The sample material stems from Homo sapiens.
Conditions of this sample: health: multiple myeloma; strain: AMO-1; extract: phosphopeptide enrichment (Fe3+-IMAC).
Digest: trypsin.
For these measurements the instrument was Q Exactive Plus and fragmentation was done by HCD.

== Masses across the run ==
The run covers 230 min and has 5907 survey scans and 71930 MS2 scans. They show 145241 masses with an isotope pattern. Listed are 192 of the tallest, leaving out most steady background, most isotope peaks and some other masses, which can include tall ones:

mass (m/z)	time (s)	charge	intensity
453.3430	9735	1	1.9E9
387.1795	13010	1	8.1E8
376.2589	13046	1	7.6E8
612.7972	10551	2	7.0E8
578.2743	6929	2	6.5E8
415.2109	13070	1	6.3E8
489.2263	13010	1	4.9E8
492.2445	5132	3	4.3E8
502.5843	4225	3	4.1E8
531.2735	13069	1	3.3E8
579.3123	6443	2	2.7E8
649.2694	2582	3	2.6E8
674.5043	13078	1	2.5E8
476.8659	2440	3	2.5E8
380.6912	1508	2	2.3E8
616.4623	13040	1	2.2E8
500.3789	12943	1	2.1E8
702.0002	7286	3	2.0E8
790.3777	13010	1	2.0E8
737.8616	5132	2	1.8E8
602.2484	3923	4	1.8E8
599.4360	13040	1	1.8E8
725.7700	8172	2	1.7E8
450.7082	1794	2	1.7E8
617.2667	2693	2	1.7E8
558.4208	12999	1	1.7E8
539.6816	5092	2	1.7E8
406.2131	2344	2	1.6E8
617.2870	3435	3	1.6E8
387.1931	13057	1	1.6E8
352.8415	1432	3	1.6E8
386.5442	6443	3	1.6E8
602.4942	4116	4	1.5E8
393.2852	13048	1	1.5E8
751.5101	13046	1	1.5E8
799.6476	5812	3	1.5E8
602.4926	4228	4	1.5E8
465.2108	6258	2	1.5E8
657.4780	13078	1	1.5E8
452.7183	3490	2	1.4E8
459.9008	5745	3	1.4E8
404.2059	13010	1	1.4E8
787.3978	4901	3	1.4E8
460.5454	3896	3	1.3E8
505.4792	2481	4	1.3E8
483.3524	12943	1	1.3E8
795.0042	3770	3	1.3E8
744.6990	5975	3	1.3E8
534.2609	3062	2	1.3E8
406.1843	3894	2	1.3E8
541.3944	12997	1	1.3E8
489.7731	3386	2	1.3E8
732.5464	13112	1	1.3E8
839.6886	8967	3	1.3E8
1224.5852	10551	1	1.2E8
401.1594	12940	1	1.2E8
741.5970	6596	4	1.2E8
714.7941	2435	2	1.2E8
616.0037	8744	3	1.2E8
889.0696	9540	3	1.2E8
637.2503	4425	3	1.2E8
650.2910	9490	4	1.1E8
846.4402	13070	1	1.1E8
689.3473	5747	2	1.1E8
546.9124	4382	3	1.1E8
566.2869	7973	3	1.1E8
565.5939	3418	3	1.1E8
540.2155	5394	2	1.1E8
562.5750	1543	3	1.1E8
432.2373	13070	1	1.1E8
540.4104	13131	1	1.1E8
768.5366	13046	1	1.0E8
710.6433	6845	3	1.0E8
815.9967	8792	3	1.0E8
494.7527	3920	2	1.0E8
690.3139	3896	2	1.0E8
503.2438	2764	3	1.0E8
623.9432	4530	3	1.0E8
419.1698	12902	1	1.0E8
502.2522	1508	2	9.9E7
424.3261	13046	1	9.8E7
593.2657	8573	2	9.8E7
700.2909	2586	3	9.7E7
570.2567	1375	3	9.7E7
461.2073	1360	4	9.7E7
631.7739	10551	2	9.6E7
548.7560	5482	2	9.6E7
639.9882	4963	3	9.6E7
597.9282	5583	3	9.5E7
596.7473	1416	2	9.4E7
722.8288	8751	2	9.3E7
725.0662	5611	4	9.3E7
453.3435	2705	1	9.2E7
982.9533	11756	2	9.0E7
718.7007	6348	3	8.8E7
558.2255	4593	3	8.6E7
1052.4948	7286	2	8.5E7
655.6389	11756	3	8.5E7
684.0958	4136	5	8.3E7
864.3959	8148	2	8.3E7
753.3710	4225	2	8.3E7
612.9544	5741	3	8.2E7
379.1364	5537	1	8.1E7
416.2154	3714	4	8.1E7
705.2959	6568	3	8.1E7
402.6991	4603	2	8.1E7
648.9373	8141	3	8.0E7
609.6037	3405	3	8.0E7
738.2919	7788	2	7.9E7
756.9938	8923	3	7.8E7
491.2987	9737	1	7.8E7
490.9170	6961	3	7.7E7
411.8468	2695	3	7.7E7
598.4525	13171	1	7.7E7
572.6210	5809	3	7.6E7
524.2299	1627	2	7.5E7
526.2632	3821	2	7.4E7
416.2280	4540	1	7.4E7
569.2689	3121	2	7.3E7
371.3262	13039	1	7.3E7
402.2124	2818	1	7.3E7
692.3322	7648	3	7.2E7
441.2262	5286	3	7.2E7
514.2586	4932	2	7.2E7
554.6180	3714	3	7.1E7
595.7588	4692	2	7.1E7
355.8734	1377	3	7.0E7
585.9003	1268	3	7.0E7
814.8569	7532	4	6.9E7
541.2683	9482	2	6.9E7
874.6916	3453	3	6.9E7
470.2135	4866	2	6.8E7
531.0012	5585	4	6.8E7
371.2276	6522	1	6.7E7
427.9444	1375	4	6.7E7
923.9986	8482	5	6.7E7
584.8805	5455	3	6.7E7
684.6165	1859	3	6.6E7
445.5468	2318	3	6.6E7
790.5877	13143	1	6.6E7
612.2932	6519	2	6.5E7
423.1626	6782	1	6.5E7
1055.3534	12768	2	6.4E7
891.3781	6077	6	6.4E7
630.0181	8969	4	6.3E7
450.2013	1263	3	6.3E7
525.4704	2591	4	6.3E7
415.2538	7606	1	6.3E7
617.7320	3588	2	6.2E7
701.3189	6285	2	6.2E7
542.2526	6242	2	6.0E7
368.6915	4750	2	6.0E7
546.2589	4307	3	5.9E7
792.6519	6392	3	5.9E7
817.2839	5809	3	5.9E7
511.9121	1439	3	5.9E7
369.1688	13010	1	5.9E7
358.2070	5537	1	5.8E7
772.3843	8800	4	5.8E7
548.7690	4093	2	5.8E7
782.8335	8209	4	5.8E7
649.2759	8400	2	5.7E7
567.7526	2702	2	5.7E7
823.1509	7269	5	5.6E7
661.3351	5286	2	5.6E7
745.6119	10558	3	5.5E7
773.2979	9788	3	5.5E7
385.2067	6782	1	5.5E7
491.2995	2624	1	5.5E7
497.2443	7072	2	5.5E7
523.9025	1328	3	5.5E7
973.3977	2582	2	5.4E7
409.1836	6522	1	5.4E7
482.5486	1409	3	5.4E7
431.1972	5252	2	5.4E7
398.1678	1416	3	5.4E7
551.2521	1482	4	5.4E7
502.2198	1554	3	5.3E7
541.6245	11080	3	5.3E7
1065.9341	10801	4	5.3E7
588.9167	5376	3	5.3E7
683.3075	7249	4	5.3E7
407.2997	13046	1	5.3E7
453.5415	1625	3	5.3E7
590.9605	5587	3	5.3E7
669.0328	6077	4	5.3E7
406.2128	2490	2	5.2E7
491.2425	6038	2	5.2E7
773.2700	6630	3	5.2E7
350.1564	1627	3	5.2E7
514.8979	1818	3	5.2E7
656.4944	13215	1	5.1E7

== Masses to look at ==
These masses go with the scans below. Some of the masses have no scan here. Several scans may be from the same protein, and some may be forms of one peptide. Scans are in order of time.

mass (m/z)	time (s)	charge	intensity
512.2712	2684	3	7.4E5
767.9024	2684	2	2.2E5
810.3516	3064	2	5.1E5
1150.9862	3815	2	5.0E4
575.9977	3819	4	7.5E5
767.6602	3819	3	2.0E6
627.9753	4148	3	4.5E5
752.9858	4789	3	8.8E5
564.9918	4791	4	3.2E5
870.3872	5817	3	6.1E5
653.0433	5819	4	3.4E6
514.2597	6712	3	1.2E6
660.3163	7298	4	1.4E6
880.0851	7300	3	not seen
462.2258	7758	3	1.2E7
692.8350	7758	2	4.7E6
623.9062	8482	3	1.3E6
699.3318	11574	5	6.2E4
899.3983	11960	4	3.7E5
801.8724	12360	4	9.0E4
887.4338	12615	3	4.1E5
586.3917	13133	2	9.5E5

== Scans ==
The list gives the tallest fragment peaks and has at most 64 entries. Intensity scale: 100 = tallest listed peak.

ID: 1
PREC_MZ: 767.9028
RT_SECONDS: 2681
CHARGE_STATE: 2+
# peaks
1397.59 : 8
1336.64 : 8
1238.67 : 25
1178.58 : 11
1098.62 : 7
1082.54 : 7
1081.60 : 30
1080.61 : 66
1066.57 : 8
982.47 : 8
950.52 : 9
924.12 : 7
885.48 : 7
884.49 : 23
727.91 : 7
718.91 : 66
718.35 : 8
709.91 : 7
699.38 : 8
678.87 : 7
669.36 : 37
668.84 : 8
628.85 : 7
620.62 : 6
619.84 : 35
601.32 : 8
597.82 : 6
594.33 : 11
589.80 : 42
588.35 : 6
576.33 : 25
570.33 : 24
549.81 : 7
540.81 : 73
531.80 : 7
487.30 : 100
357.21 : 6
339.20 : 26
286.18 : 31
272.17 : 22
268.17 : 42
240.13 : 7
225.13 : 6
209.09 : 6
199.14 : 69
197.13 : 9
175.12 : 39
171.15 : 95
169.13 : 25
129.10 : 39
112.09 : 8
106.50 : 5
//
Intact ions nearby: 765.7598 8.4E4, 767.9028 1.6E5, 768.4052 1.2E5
Top hit: VVSAPVGKET[+79.9663]PSKR (prob. 99%)
Source protein: Origin recognition complex subunit 2 (ORC2, Q13416)
Assignments: y1 at 175.12, y4 at 487.30, y8 at 982.47, y10 at 1178.58, y10++ at 589.80, y12 at 1336.64, y12++ at 668.84, b2 at 199.14, b3 at 286.18, b4 at 357.21, y5-H3PO4 at 570.33, y6-H3PO4 at 699.38, y8-H3PO4 at 884.49, y10-H3PO4 at 1080.61, y10-H3PO4++ at 540.81, y11-H3PO4++ at 576.33, y12-H3PO4 at 1238.67, y12-H3PO4++ at 619.84, b3-H2O at 268.17, b4-H2O at 339.20, b10-H3PO4 at 950.52, a2 at 171.15, prec-H3PO4++ at 718.91, internal-PV-CO at 169.13, internal-PV at 197.13, immonium R-NH3 at 112.09

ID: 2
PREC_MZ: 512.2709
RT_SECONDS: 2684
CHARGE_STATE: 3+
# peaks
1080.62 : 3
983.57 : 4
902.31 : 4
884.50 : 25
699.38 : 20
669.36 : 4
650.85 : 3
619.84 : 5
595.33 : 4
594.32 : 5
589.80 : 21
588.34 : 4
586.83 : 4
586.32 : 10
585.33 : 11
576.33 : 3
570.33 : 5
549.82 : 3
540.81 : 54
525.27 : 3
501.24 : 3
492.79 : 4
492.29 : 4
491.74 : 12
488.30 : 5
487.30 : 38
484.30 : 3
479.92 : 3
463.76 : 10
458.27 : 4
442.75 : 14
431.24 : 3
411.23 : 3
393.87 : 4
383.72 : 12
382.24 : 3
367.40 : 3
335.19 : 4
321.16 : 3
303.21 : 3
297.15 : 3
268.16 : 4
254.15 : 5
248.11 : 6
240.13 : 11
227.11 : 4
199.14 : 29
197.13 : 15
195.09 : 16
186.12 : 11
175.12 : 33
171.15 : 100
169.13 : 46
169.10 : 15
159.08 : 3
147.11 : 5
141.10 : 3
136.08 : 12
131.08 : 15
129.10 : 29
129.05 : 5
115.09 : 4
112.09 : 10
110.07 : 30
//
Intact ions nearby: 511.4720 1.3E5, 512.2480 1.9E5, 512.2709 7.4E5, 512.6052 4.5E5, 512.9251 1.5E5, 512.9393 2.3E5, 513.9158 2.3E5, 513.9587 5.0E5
Same neutral mass as scan 1, in a different charge state and at about the same time. Shared peaks include scan 1's b2, y1, y4 and y10++.
Top hit: VVSAPVGKET[+79.9663]PSKR (prob. 99%)
Source protein: Origin recognition complex subunit 2 (ORC2, Q13416)
Assignments: y1 at 175.12, y2 at 303.21, y4 at 487.30, y8++ at 491.74, y10++ at 589.80, b2 at 199.14, y5-H3PO4 at 570.33, y6-H3PO4 at 699.38, y8-H3PO4 at 884.50, y8-H3PO4++ at 442.75, y9-H3PO4 at 983.57, y9-H3PO4++ at 492.29, y10-H3PO4 at 1080.62, y10-H3PO4++ at 540.81, y11-H3PO4++ at 576.33, y12-H3PO4++ at 619.84, b3-H2O at 268.16, a2 at 171.15, internal-SA-CO at 131.08, internal-AP-CO at 141.10, internal-SA at 159.08, internal-AP at 169.10, internal-PV-CO at 169.13, internal-GK at 186.12, internal-PV at 197.13, internal-PVG at 254.15, internal-PVGK at 382.24, immonium R-NH3 at 112.09, y9-H3PO4++ iso1 at 492.79

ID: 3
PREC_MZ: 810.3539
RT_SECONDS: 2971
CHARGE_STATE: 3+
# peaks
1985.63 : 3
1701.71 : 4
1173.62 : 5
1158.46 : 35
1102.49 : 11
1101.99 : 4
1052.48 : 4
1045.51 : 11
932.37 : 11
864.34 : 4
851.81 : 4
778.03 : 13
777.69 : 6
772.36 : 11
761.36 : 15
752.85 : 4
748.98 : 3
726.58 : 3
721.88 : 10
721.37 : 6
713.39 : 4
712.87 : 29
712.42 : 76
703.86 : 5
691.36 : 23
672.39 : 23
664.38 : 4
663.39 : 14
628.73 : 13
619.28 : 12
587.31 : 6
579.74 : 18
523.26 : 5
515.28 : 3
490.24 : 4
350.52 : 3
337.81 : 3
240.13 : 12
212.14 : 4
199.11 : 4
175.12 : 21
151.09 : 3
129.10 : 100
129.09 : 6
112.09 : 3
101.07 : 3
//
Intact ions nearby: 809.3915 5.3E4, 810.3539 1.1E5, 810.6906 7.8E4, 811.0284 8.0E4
Top hit: KTGGSKQQTEKPES[+79.9663]EDEWER (prob. 90%)
Source protein: Pre-mRNA-splicing factor ATP-dependent RNA helicase DHX16 (DHX16, O60231)
Assignments: y1 at 175.12, y3 at 490.24, y4 at 619.28, y9++ at 628.73, b10 at 1045.51, b10++ at 523.26, b11 at 1173.62, b11++ at 587.31, y7-H3PO4 at 932.37, y9-H3PO4 at 1158.46, y9-H3PO4++ at 579.74, y19-H3PO4++ at 1101.99, b2-H2O at 212.14, b13-H2O++ at 691.36, prec-H3PO4+++ at 777.69, immonium Q at 101.07, immonium R-NH3 at 112.09, prec-H3PO4+++ iso1 at 778.03

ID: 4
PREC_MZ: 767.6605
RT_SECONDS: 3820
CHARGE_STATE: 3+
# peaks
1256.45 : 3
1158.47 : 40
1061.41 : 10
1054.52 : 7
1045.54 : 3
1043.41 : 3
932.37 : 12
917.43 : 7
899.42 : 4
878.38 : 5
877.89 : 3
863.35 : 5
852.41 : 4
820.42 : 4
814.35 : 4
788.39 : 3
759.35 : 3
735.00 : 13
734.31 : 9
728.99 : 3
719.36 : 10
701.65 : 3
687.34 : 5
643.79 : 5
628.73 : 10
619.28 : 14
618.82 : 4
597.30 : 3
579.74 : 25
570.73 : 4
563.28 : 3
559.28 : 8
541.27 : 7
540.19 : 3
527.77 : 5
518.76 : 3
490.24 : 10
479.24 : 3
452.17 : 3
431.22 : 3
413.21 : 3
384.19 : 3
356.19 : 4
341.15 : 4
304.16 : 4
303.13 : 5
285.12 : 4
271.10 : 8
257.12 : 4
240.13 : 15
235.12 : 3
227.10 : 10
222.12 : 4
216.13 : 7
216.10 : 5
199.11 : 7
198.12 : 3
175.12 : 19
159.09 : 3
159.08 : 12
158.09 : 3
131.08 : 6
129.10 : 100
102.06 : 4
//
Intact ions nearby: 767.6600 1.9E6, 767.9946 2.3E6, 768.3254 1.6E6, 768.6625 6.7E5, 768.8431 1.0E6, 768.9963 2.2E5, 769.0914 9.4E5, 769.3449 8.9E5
Relative to scan 3, this peptide measures about 128.08 Da lighter. The peaks in common include scan 3's y1, y3, y4 and y9++. Shifted by that mass: scan 3's b10 to 917.43 (b9 here).
Top hit: TGGSKQQTEKPES[+79.9663]EDEWER (prob. 99%)
Source protein: Pre-mRNA-splicing factor ATP-dependent RNA helicase DHX16 (DHX16, O60231)
Assignments: y1 at 175.12, y2 at 304.16, y3 at 490.24, y4 at 619.28, y5 at 734.31, y6 at 863.35, y9 at 1256.45, y9++ at 628.73, b2 at 159.08, b3 at 216.10, b4 at 303.13, b5 at 431.22, b6 at 559.28, b7 at 687.34, b8 at 788.39, b9 at 917.43, y1-NH3 at 158.09, y7-H3PO4 at 932.37, y8-H3PO4 at 1061.41, y9-H3PO4 at 1158.47, y9-H3PO4++ at 579.74, y10-H3PO4++ at 643.79, b4-H2O at 285.12, b5-H2O at 413.21, b6-H2O at 541.27, b9-H2O at 899.42, b11-NH3++ at 563.28, a2 at 131.08, prec-H3PO4+++ at 735.00, internal-SK-H2O at 198.12, internal-PE-CO at 199.11, internal-SK at 216.13, internal-PE at 227.10, internal-QQ at 257.12, immonium E at 102.06, immonium W at 159.09

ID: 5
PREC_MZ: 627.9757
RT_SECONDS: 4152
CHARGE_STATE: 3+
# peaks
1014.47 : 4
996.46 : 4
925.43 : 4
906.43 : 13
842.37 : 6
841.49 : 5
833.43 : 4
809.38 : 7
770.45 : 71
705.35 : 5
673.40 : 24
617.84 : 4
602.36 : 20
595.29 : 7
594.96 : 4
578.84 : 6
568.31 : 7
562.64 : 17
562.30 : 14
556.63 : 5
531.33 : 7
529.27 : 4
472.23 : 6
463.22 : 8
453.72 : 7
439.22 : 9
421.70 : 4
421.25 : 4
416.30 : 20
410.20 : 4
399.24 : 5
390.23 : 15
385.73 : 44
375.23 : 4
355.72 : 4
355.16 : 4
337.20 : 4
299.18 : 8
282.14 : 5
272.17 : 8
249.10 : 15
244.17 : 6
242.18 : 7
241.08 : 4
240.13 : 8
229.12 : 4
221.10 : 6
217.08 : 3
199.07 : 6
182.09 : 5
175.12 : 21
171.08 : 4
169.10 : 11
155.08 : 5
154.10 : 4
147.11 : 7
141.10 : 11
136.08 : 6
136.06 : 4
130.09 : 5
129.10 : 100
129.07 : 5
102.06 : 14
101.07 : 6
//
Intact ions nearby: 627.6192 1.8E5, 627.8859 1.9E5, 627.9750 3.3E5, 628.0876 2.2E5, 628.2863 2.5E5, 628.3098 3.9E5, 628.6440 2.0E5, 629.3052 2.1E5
Top hit: LKGSGAS[+79.9663]SGDTAPAADKLR (prob. 40%); alternatively LKGSGASS[+79.9663]GDTAPAADKLR (prob. 30%); alternatively LKGS[+79.9663]GASSGDTAPAADKLR (prob. 25%)
Too few site-determining ions to place the modification firmly.
Source protein: Alpha-1,2-mannosyltransferase ALG9 (ALG9, Q9H6U8)
Assignments (first sequence): y1 at 175.12, y3 at 416.30, y4 at 531.33, y5 at 602.36, y6 at 673.40, y6++ at 337.20, y7 at 770.45, y7++ at 385.73, y8 at 841.49, y8++ at 421.25, b2 at 242.18, b3-H2O++ at 141.10, b10-H3PO4++ at 421.70, b11-H3PO4++ at 472.23, internal-APA at 240.13, internal-PAAD at 355.16

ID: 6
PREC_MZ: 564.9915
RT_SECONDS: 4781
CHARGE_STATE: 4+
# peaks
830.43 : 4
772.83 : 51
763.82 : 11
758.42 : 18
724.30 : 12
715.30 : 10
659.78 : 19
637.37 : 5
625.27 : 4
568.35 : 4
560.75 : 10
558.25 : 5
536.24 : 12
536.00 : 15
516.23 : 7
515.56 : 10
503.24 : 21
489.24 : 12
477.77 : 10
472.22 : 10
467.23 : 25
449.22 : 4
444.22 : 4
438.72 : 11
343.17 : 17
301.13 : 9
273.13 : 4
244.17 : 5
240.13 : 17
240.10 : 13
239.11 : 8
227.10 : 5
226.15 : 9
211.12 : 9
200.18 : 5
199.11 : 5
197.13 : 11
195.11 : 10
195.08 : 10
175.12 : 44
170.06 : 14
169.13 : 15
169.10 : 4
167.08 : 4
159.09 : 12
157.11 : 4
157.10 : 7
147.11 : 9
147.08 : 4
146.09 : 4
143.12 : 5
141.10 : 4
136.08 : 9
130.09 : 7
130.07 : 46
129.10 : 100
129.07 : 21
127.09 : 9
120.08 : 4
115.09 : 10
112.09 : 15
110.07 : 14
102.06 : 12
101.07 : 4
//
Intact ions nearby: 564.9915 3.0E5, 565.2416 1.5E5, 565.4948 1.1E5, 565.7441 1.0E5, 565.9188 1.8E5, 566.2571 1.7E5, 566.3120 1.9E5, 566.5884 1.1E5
Top hit: QQTEKPES[+79.9663]EDEWERTER (prob. 99%)
Source protein: Pre-mRNA-splicing factor ATP-dependent RNA helicase DHX16 (DHX16, O60231)
Assignments: y1 at 175.12, y6++ at 438.72, y7++ at 503.24, y8++ at 560.75, y9++ at 625.27, y1-H2O at 157.11, y10-H3PO4++ at 659.78, y11-H3PO4++ at 724.30, y12-H3PO4++ at 772.83, b2-H2O at 239.11, b2-NH3 at 240.10, a1 at 101.07, immonium E at 102.06, immonium R-NH3 at 112.09, immonium W at 159.09

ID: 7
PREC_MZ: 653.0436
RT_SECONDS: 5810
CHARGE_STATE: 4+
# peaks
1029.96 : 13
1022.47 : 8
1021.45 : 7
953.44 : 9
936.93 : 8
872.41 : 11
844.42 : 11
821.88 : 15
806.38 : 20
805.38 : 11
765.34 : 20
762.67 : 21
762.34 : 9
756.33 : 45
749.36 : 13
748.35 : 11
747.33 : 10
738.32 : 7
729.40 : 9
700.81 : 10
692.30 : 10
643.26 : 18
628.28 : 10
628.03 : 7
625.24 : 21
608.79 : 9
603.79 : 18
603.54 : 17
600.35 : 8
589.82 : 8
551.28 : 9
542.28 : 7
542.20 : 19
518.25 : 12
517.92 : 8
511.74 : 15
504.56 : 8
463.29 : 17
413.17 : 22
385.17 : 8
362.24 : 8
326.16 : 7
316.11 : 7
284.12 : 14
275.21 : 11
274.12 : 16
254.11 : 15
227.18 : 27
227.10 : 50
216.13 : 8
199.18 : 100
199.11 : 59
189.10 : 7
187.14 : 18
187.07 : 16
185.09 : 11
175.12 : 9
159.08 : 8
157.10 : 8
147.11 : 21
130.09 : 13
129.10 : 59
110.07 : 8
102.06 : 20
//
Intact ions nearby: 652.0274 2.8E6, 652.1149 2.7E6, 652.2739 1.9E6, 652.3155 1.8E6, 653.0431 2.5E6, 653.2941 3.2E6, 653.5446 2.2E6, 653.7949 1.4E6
Top hit: LLPEGEETLES[+79.9663]DDEKDEHTSKK (prob. 99%)
Source protein: UPF0690 protein C1orf52 (C1orf52, Q8N6N3)
Assignments: y1 at 147.11, y2 at 275.21, y3 at 362.24, y4 at 463.29, y5 at 600.35, y6 at 729.40, y7 at 844.42, y9++ at 551.28, y10++ at 608.79, b2 at 227.18, y1-H2O at 129.10, y1-NH3 at 130.09, y12-H3PO4++ at 700.81, y13-H3PO4++ at 765.34, y14-H3PO4++ at 821.88, y15-H3PO4++ at 872.41, y16-H3PO4++ at 936.93, y18-H3PO4++ at 1029.96, a2 at 199.18, internal-PEG at 284.12, internal-EGE at 316.11, internal-PEGE at 413.17, internal-PEGEET at 643.26, immonium E at 102.06, immonium H at 110.07

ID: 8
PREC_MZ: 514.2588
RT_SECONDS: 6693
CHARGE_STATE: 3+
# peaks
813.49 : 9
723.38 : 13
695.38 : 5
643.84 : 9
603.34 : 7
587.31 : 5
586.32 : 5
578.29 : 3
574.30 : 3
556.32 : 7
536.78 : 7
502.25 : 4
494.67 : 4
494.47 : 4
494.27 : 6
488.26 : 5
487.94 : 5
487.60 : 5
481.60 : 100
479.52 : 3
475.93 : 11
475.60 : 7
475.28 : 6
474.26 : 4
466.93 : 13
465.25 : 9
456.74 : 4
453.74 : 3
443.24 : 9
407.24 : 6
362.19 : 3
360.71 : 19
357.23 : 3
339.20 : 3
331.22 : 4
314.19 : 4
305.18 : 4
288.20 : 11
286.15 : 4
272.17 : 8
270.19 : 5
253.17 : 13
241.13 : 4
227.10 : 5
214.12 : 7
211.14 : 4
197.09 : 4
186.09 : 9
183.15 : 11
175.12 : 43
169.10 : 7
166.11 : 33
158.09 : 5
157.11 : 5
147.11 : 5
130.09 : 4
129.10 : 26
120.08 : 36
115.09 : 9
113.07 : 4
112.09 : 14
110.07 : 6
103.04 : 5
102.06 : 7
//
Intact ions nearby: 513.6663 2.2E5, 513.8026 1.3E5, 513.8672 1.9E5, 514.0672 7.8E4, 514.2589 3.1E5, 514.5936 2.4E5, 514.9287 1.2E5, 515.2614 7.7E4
Top hit: IRTPS[+79.9663]GEFLERR (prob. 90%); alternatively IRT[+79.9663]PSGEFLERR (prob. 10%)
Too few site-determining ions to place the modification firmly.
Source protein: FAS-associated factor 1 (FAF1, Q9UNN5)
Assignments (first sequence): y1 at 175.12, y2 at 331.22, y2++ at 166.11, y5++ at 360.71, y7++ at 453.74, b2 at 270.19, y1-H2O at 157.11, y1-NH3 at 158.09, y2-NH3 at 314.19, y3-NH3 at 443.24, y4-NH3 at 556.32, y8-H3PO4++ at 488.26, y9-H3PO4++ at 536.78, y10-H3PO4++ at 587.31, b2-NH3 at 253.17, b7-H3PO4 at 723.38, b7-H3PO4++ at 362.19, prec-H3PO4+++ at 481.60, internal-ER at 286.15, immonium E at 102.06, immonium R-NH3 at 112.09, immonium F at 120.08

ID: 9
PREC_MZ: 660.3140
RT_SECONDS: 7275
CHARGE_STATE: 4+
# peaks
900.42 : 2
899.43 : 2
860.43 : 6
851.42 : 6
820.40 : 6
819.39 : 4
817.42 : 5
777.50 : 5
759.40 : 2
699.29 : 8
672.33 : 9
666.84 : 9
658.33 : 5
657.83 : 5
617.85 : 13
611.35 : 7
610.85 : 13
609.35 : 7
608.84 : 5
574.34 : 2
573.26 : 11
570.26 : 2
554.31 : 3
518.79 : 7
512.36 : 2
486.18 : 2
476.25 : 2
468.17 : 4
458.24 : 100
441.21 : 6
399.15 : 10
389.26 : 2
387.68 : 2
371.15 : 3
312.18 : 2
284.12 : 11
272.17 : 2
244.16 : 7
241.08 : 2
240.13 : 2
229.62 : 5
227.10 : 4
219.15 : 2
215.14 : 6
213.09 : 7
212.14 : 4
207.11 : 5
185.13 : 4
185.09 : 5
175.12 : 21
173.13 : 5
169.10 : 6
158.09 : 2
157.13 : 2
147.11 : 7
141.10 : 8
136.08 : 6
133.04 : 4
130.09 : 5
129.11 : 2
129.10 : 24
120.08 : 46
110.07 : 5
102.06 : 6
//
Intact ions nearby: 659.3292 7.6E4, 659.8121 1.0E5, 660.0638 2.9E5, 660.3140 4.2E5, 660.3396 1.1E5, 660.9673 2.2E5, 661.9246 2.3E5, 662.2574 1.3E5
Top hit: VKRKPS[+79.9663]VPDSASPADDSFVDPGER via the M+2 peak (prob. 80%)
Source protein: SH2/SH3 adapter protein NCK1 (NCK1, P16333), if the peptide is right
Assignments: y1 at 175.12, y4 at 458.24, y4++ at 229.62, y5 at 573.26, y6 at 672.33, y7 at 819.39, b4 at 512.36, b12++ at 666.84, y1-NH3 at 158.09, y4-NH3 at 441.21, b6-NH3 at 759.40, b7-H3PO4 at 777.50, b7-H3PO4++ at 389.26, b11-H3PO4++ at 574.34, b12-H3PO4++ at 617.85, b12-H2O++ at 657.83, b17-H3PO4++ at 860.43, b17-H2O++ at 900.42, internal-PA-CO at 141.10, internal-PA at 169.10, internal-SP at 185.09, internal-PD at 213.09, internal-PAD at 284.12, internal-PDSA at 371.15, internal-PADD at 399.15, internal-PADDS at 486.18, immonium E at 102.06, immonium F at 120.08, b12-H2O++ iso1 at 658.33, y7 iso1 at 820.40

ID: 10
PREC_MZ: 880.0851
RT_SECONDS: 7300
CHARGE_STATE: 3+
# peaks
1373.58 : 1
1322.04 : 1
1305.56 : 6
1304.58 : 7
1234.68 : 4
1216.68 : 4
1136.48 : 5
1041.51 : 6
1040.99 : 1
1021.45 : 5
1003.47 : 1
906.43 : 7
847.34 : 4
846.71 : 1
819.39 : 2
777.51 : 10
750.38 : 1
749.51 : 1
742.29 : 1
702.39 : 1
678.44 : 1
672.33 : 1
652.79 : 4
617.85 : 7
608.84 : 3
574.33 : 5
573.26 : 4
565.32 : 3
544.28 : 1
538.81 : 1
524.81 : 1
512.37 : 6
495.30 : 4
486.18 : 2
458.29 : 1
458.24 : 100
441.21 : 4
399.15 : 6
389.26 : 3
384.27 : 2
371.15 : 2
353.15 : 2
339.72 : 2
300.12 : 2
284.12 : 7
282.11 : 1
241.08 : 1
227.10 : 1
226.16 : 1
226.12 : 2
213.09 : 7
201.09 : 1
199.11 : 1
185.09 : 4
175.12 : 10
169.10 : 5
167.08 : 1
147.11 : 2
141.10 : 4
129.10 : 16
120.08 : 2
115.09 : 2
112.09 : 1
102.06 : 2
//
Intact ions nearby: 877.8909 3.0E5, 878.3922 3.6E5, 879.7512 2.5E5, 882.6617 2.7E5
Top hit: VKRKPS[+79.9663]VPDSASPADDSFVDPGER via the M+2 peak (prob. 99%)
Source protein: SH2/SH3 adapter protein NCK1 (NCK1, P16333)
Assignments: y1 at 175.12, y4 at 458.24, y5 at 573.26, y6 at 672.33, y7 at 819.39, y8 at 906.43, y9 at 1021.45, y10 at 1136.48, y12 at 1304.58, y12++ at 652.79, b3 at 384.27, b4 at 512.37, b9++ at 544.28, y4-NH3 at 441.21, y9-H2O at 1003.47, y13-H2O at 1373.58, b6-H3PO4 at 678.44, b6-H3PO4++ at 339.72, b7-H3PO4 at 777.51, b7-H3PO4++ at 389.26, b9-H3PO4++ at 495.30, b10-H3PO4++ at 538.81, b11-H3PO4++ at 574.33, b12-H3PO4 at 1234.68, b12-H3PO4++ at 617.85, internal-PA-CO at 141.10, internal-SP-H2O at 167.08, internal-PA at 169.10, internal-SP at 185.09, internal-PD at 213.09, internal-KP at 226.16, internal-PDS-H2O at 282.11, internal-PAD at 284.12, internal-PDS at 300.12, internal-PDSA at 371.15, internal-PADD at 399.15, internal-PADDS at 486.18, immonium E at 102.06, immonium R-NH3 at 112.09, immonium F at 120.08

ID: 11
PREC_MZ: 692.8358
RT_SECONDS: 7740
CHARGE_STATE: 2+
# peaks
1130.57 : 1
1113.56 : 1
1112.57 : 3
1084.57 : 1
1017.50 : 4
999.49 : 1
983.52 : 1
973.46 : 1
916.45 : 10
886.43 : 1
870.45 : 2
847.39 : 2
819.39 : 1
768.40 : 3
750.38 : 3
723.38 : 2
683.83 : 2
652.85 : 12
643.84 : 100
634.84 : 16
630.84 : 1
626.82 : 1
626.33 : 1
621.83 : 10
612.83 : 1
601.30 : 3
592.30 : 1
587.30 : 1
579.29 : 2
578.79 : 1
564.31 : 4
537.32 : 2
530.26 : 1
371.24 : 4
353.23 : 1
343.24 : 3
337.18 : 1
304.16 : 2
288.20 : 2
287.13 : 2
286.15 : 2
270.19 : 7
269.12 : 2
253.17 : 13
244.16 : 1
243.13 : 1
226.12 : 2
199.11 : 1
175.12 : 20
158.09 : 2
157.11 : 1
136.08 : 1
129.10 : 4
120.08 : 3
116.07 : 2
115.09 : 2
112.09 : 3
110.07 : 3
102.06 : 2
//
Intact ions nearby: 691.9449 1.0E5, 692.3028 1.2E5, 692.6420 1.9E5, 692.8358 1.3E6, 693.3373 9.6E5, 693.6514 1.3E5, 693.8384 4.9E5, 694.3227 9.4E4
Top hit: IRTPS[+79.9663]GEFLER (prob. 98%)
Source protein: FAS-associated factor 1 (FAF1, Q9UNN5)
Assignments: y1 at 175.12, y2 at 304.16, y4 at 564.31, y6 at 750.38, b2 at 270.19, b3 at 371.24, y1-H2O at 157.11, y1-NH3 at 158.09, y2-H2O at 286.15, y2-NH3 at 287.13, y7-H3PO4 at 819.39, y8-H3PO4 at 916.45, y9-H3PO4 at 1017.50, y10-H3PO4++ at 587.30, b2-NH3 at 253.17, b3-H2O at 353.23, b5-H3PO4 at 537.32, b7-H3PO4 at 723.38, b8-H3PO4 at 870.45, b9-H3PO4 at 983.52, b10-H3PO4 at 1112.57, a3 at 343.24, prec-H3PO4++ at 643.84, prec-H2O++ at 683.83, internal-TP at 199.11, internal-LE at 243.13, immonium E at 102.06, immonium R-NH3 at 112.09, immonium F at 120.08

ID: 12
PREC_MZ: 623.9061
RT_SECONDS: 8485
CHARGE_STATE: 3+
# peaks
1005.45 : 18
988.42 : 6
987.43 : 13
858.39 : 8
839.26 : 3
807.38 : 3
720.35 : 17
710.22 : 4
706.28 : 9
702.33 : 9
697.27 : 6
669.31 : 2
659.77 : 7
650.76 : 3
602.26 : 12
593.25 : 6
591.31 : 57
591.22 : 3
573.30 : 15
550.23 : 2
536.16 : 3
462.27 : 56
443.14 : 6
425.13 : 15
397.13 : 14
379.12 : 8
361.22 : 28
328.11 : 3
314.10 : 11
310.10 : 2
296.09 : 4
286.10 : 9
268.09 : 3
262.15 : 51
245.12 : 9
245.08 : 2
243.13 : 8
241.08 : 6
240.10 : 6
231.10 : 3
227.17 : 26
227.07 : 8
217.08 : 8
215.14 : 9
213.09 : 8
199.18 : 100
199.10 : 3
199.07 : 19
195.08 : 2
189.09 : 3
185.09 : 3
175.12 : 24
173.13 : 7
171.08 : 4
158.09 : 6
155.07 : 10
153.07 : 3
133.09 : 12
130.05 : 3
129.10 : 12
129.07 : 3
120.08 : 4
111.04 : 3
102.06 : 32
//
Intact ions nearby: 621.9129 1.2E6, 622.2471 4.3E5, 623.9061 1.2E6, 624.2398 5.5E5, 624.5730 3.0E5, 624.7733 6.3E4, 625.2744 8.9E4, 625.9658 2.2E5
Top hit: LLEDS[+79.9663]EES[+79.9663]SEETVSR (prob. 95%)
Source protein: Pre-mRNA-splicing factor ATP-dependent RNA helicase DHX16 (DHX16, O60231)
Assignments: y1 at 175.12, y2 at 262.15, y3 at 361.22, y4 at 462.27, y5 at 591.31, y6 at 720.35, y7 at 807.38, b2 at 227.17, y1-NH3 at 158.09, y2-NH3 at 245.12, y5-H2O at 573.30, y6-H2O at 702.33, y9-H3PO4 at 1005.45, b6-H3PO4 at 669.31, a2 at 199.18, internal-SE-CO at 189.09, internal-SE-H2O at 199.07, internal-ET-H2O at 213.09, internal-LE-CO at 215.14, internal-SE at 217.08, internal-ED-H2O at 227.07, internal-ET at 231.10, internal-LE at 243.13, internal-ED at 245.08, immonium E at 102.06

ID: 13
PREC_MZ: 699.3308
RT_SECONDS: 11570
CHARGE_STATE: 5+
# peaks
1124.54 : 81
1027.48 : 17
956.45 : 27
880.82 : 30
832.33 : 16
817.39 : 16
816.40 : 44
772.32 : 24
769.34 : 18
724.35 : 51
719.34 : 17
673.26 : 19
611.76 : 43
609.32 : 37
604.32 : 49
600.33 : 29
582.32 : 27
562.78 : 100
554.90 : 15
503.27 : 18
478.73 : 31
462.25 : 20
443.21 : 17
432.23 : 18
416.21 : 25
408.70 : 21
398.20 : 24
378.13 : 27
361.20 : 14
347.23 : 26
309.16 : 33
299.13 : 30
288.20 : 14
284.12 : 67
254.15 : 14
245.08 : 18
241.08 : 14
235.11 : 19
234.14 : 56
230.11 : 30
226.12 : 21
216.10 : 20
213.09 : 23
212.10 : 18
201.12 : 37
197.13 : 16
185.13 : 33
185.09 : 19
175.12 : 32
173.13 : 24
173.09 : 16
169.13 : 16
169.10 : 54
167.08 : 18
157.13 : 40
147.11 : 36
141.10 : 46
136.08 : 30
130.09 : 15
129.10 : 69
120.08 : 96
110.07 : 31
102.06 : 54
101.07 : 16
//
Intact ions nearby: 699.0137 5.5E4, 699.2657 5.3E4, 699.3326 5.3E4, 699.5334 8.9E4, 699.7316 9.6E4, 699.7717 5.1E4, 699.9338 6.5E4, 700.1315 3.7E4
Top hit: ALSQTVPSSGTNGVSLPADC[+57.0215]TGAVPAAS[+79.9663]PDTAAWR (prob. 90%)
Source protein: Ran-binding protein 3 (RANBP3, Q9H6Z4)
Assignments: y1 at 175.12, y2 at 361.20, y3 at 432.23, y4 at 503.27, y5 at 604.32, y6 at 719.34, y7 at 816.40, y7++ at 408.70, y11++ at 611.76, b2 at 185.13, b6 at 600.33, y8-H3PO4++ at 443.21, y9-H3PO4 at 956.45, y9-H3PO4++ at 478.73, y10-H3PO4 at 1027.48, y11-H3PO4 at 1124.54, y11-H3PO4++ at 562.78, b3-H2O at 254.15, b6-H2O at 582.32, a2 at 157.13, internal-TGA-H2O at 212.10, internal-TGA at 230.11, internal-PAD at 284.12, internal-SQTV at 416.21, immonium Q at 101.07

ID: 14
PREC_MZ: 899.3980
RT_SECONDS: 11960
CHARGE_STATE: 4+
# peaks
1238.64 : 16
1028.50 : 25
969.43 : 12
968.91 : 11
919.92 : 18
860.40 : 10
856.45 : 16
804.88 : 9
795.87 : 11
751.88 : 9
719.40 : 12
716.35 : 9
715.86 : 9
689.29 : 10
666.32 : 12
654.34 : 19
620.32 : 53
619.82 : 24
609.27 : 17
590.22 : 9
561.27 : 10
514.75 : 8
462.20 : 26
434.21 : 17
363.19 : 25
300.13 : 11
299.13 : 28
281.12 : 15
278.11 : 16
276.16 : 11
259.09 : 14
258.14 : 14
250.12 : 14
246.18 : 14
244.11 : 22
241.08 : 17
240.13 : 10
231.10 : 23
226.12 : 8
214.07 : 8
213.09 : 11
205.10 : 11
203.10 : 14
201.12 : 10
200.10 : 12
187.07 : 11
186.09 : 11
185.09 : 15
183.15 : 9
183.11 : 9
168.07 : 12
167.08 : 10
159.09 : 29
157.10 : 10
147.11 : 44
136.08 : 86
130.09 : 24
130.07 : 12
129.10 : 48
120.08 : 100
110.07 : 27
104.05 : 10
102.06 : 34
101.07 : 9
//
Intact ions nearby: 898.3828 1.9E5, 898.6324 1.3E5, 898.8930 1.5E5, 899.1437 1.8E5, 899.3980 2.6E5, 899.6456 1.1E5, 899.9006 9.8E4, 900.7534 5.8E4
Top hit: GSYNGQVGWFPSNYVTEEGDS[+79.9663]PLGDHVGSLSEK via the M+2 peak (prob. 60%); alternatively GSYN[+0.9840]GQVGWFPSNYVTEEGDS[+79.9663]PLGDHVGSLSEK via the M+1 peak (prob. 25%)
Deamidation and a 13C precursor both add about 1 Da.
Source protein: SH2/SH3 adapter protein NCK1 (NCK1, P16333)
Assignments (first sequence): y1 at 147.11, y2 at 276.16, y3 at 363.19, y6 at 620.32, y7 at 719.40, y8 at 856.45, y10 at 1028.50, y10++ at 514.75, y12 at 1238.64, y12++ at 619.82, y18++ at 968.91, y1-H2O at 129.10, y1-NH3 at 130.09, y2-H2O at 258.14, y13-H3PO4++ at 654.34, y16-H3PO4++ at 804.88, y18-H3PO4++ at 919.92, b6-NH3 at 590.22, b7-NH3 at 689.29, internal-VG at 157.10, internal-PS-H2O at 167.08, internal-VT-H2O at 183.11, internal-PS at 185.09, internal-GQ at 186.09, internal-EG at 187.07, internal-VT at 201.12, internal-TE-CO at 203.10, internal-TE-H2O at 213.09, internal-TE at 231.10, internal-EE-H2O at 241.08, internal-GW at 244.11, internal-YN-CO at 250.12, internal-EE at 259.09, internal-YN at 278.11, internal-PSN-H2O at 281.12, internal-PSN at 299.13, internal-PSNY at 462.20, internal-PSNYV at 561.27, immonium Q at 101.07, immonium E at 102.06, immonium H at 110.07, immonium F at 120.08, immonium Y at 136.08, immonium W at 159.09

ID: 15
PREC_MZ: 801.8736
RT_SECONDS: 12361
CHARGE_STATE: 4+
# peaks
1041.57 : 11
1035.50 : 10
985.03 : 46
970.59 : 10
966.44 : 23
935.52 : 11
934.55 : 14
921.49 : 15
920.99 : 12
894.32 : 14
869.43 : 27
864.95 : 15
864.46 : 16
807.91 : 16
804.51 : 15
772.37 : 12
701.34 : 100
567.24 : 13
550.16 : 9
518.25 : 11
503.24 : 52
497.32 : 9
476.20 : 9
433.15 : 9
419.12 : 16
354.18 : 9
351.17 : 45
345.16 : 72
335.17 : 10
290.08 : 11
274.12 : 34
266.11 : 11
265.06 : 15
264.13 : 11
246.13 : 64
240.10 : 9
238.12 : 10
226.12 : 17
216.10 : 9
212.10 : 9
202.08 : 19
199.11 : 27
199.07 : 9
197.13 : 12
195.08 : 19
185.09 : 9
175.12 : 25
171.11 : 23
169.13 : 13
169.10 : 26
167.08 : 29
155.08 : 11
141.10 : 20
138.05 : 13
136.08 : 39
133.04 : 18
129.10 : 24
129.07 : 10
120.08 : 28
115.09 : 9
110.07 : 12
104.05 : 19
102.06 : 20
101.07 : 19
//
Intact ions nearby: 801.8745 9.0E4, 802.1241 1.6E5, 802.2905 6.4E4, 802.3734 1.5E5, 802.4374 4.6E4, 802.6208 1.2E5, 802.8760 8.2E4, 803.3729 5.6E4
Top hit: C[+57.0215]LAMC[+57.0215]EEMLGALLSRPAPAPS[+79.9663]PAPTPAC[+57.0215]R (prob. 98%)
Source protein: N-acylglucosamine 2-epimerase (RENBP, P51606)
Assignments: y1 at 175.12, y4 at 503.24, y6 at 701.34, y6++ at 351.17, y7 at 772.37, y8 at 869.43, y10++ at 567.24, b2 at 274.12, b3 at 345.16, b4 at 476.20, b7 at 894.32, y10-H3PO4 at 1035.50, y10-H3PO4++ at 518.25, y16-H3PO4++ at 807.91, y17-H3PO4++ at 864.46, y18-H3PO4++ at 920.99, y20-H3PO4++ at 985.03, y21-H3PO4++ at 1041.57, a1 at 133.04, a2 at 246.13, internal-GA-CO at 101.07, internal-GA at 129.07, internal-PA-CO at 141.10, internal-PA at 169.10, internal-LG at 171.11, internal-PT at 199.11, internal-PS[+79.9663] at 265.06, internal-C[+57.0215]E at 290.08, internal-C[+57.0215]EE at 419.12, internal-PAPS[+79.9663] at 433.15, internal-MC[+57.0215]EE at 550.16, immonium E at 102.06, immonium M at 104.05, y18-H3PO4++ iso1 at 921.49

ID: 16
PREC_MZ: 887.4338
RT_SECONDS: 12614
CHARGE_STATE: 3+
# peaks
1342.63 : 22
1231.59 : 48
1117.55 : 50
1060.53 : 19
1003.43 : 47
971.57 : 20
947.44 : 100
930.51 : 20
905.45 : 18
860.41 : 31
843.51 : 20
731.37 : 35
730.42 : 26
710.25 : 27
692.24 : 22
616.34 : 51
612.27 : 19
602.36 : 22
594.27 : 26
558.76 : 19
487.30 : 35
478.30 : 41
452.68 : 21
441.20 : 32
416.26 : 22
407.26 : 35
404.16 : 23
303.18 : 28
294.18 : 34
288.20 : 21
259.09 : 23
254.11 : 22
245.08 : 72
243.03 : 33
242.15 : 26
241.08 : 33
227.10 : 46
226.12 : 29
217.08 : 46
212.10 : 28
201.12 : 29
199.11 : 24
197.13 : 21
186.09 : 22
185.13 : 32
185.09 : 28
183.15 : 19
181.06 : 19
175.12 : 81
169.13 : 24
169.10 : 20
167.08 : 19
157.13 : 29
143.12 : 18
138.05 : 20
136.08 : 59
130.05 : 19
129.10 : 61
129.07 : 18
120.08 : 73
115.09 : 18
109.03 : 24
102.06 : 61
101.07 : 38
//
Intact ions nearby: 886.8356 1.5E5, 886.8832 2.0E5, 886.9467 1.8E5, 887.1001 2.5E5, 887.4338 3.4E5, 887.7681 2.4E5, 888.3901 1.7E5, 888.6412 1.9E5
Top hit: S[+79.9663]PSWTAPPVIALQNGLSEDEALQR via the M+1 peak (prob. 60%); alternatively SPS[+79.9663]WTAPPVIALQNGLSEDEALQR via the M+1 peak (prob. 30%); alternatively SPSWT[+79.9663]APPVIALQNGLSEDEALQR via the M+1 peak (prob. 5%)
Too few site-determining ions to place the modification firmly.
Source protein: AN1-type zinc finger protein 2B (ZFAND2B, Q8WV99)
Assignments (first sequence): y1 at 175.12, y2 at 303.18, y3 at 416.26, y4 at 487.30, y5 at 616.34, y6 at 731.37, y7 at 860.41, y8 at 947.44, y9 at 1060.53, y10 at 1117.55, y11 at 1231.59, b6 at 710.25, b9 at 1003.43, y12-NH3 at 1342.63, b2-H3PO4 at 167.08, b3-H3PO4 at 254.11, b6-H3PO4 at 612.27, b6-H2O at 692.24, b9-H3PO4 at 905.45, internal-PPV at 294.18, internal-PPVI at 407.26, internal-PPVIA at 478.30, immonium Q at 101.07, immonium E at 102.06

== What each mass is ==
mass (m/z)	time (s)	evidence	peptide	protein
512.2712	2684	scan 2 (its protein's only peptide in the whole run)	VVSAPVGKET[+79.9663]PSKR	ORC2 (rests on one peptide)
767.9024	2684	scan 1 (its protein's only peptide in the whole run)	VVSAPVGKET[+79.9663]PSKR	ORC2 (rests on one peptide)
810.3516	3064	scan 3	KTGGSKQQTEKPES[+79.9663]EDEWER	DHX16
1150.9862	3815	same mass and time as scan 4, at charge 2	TGGSKQQTEKPES[+79.9663]EDEWER	DHX16
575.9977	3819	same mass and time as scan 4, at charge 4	TGGSKQQTEKPES[+79.9663]EDEWER	DHX16
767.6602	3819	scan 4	TGGSKQQTEKPES[+79.9663]EDEWER	DHX16
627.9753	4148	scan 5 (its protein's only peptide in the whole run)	LKGSGAS[+79.9663]SGDTAPAADKLR (site uncertain)	ALG9 (rests on one peptide)
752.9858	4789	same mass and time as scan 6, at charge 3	QQTEKPES[+79.9663]EDEWERTER	DHX16
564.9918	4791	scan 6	QQTEKPES[+79.9663]EDEWERTER	DHX16
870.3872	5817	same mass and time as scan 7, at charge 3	LLPEGEETLES[+79.9663]DDEKDEHTSKK	C1orf52
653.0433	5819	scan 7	LLPEGEETLES[+79.9663]DDEKDEHTSKK	C1orf52
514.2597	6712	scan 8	IRTPS[+79.9663]GEFLERR (site uncertain)	FAF1
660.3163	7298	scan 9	VKRKPS[+79.9663]VPDSASPADDSFVDPGER via the M+2 peak (uncertain)	NCK1, if the peptide is right
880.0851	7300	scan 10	VKRKPS[+79.9663]VPDSASPADDSFVDPGER via the M+2 peak	NCK1
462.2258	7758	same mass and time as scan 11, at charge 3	IRTPS[+79.9663]GEFLER	FAF1
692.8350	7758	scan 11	IRTPS[+79.9663]GEFLER	FAF1
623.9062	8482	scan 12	LLEDS[+79.9663]EES[+79.9663]SEETVSR	DHX16
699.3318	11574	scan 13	ALSQTVPSSGTNGVSLPADC[+57.0215]TGAVPAAS[+79.9663]PDTAAWR	RANBP3
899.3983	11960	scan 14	GSYNGQVGWFPSNYVTEEGDS[+79.9663]PLGDHVGSLSEK via the M+2 peak (uncertain)	NCK1
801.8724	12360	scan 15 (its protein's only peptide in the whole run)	C[+57.0215]LAMC[+57.0215]EEMLGALLSRPAPAPS[+79.9663]PAPTPAC[+57.0215]R	RENBP (rests on one peptide)
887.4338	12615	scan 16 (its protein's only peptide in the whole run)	S[+79.9663]PSWTAPPVIALQNGLSEDEALQR via the M+1 peak (site uncertain)	ZFAND2B (rests on one peptide)
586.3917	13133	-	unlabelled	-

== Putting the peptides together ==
- Scans 3, 4, 6 and 12: 4 peptides of Pre-mRNA-splicing factor ATP-dependent RNA helicase DHX16 (DHX16, O60231). These scans cover residues 99-113 and 147-169 of its 1041 residues.
- Scans 8 and 11: 2 peptides of FAS-associated factor 1 (FAF1, Q9UNN5). These scans cover residues 578-589 of its 650 residues.
- Scans 10 and 14: 2 peptides of SH2/SH3 adapter protein NCK1 (NCK1, P16333). These scans cover residues 80-103 and 146-178 of its 377 residues. Scan 9 may belong here too.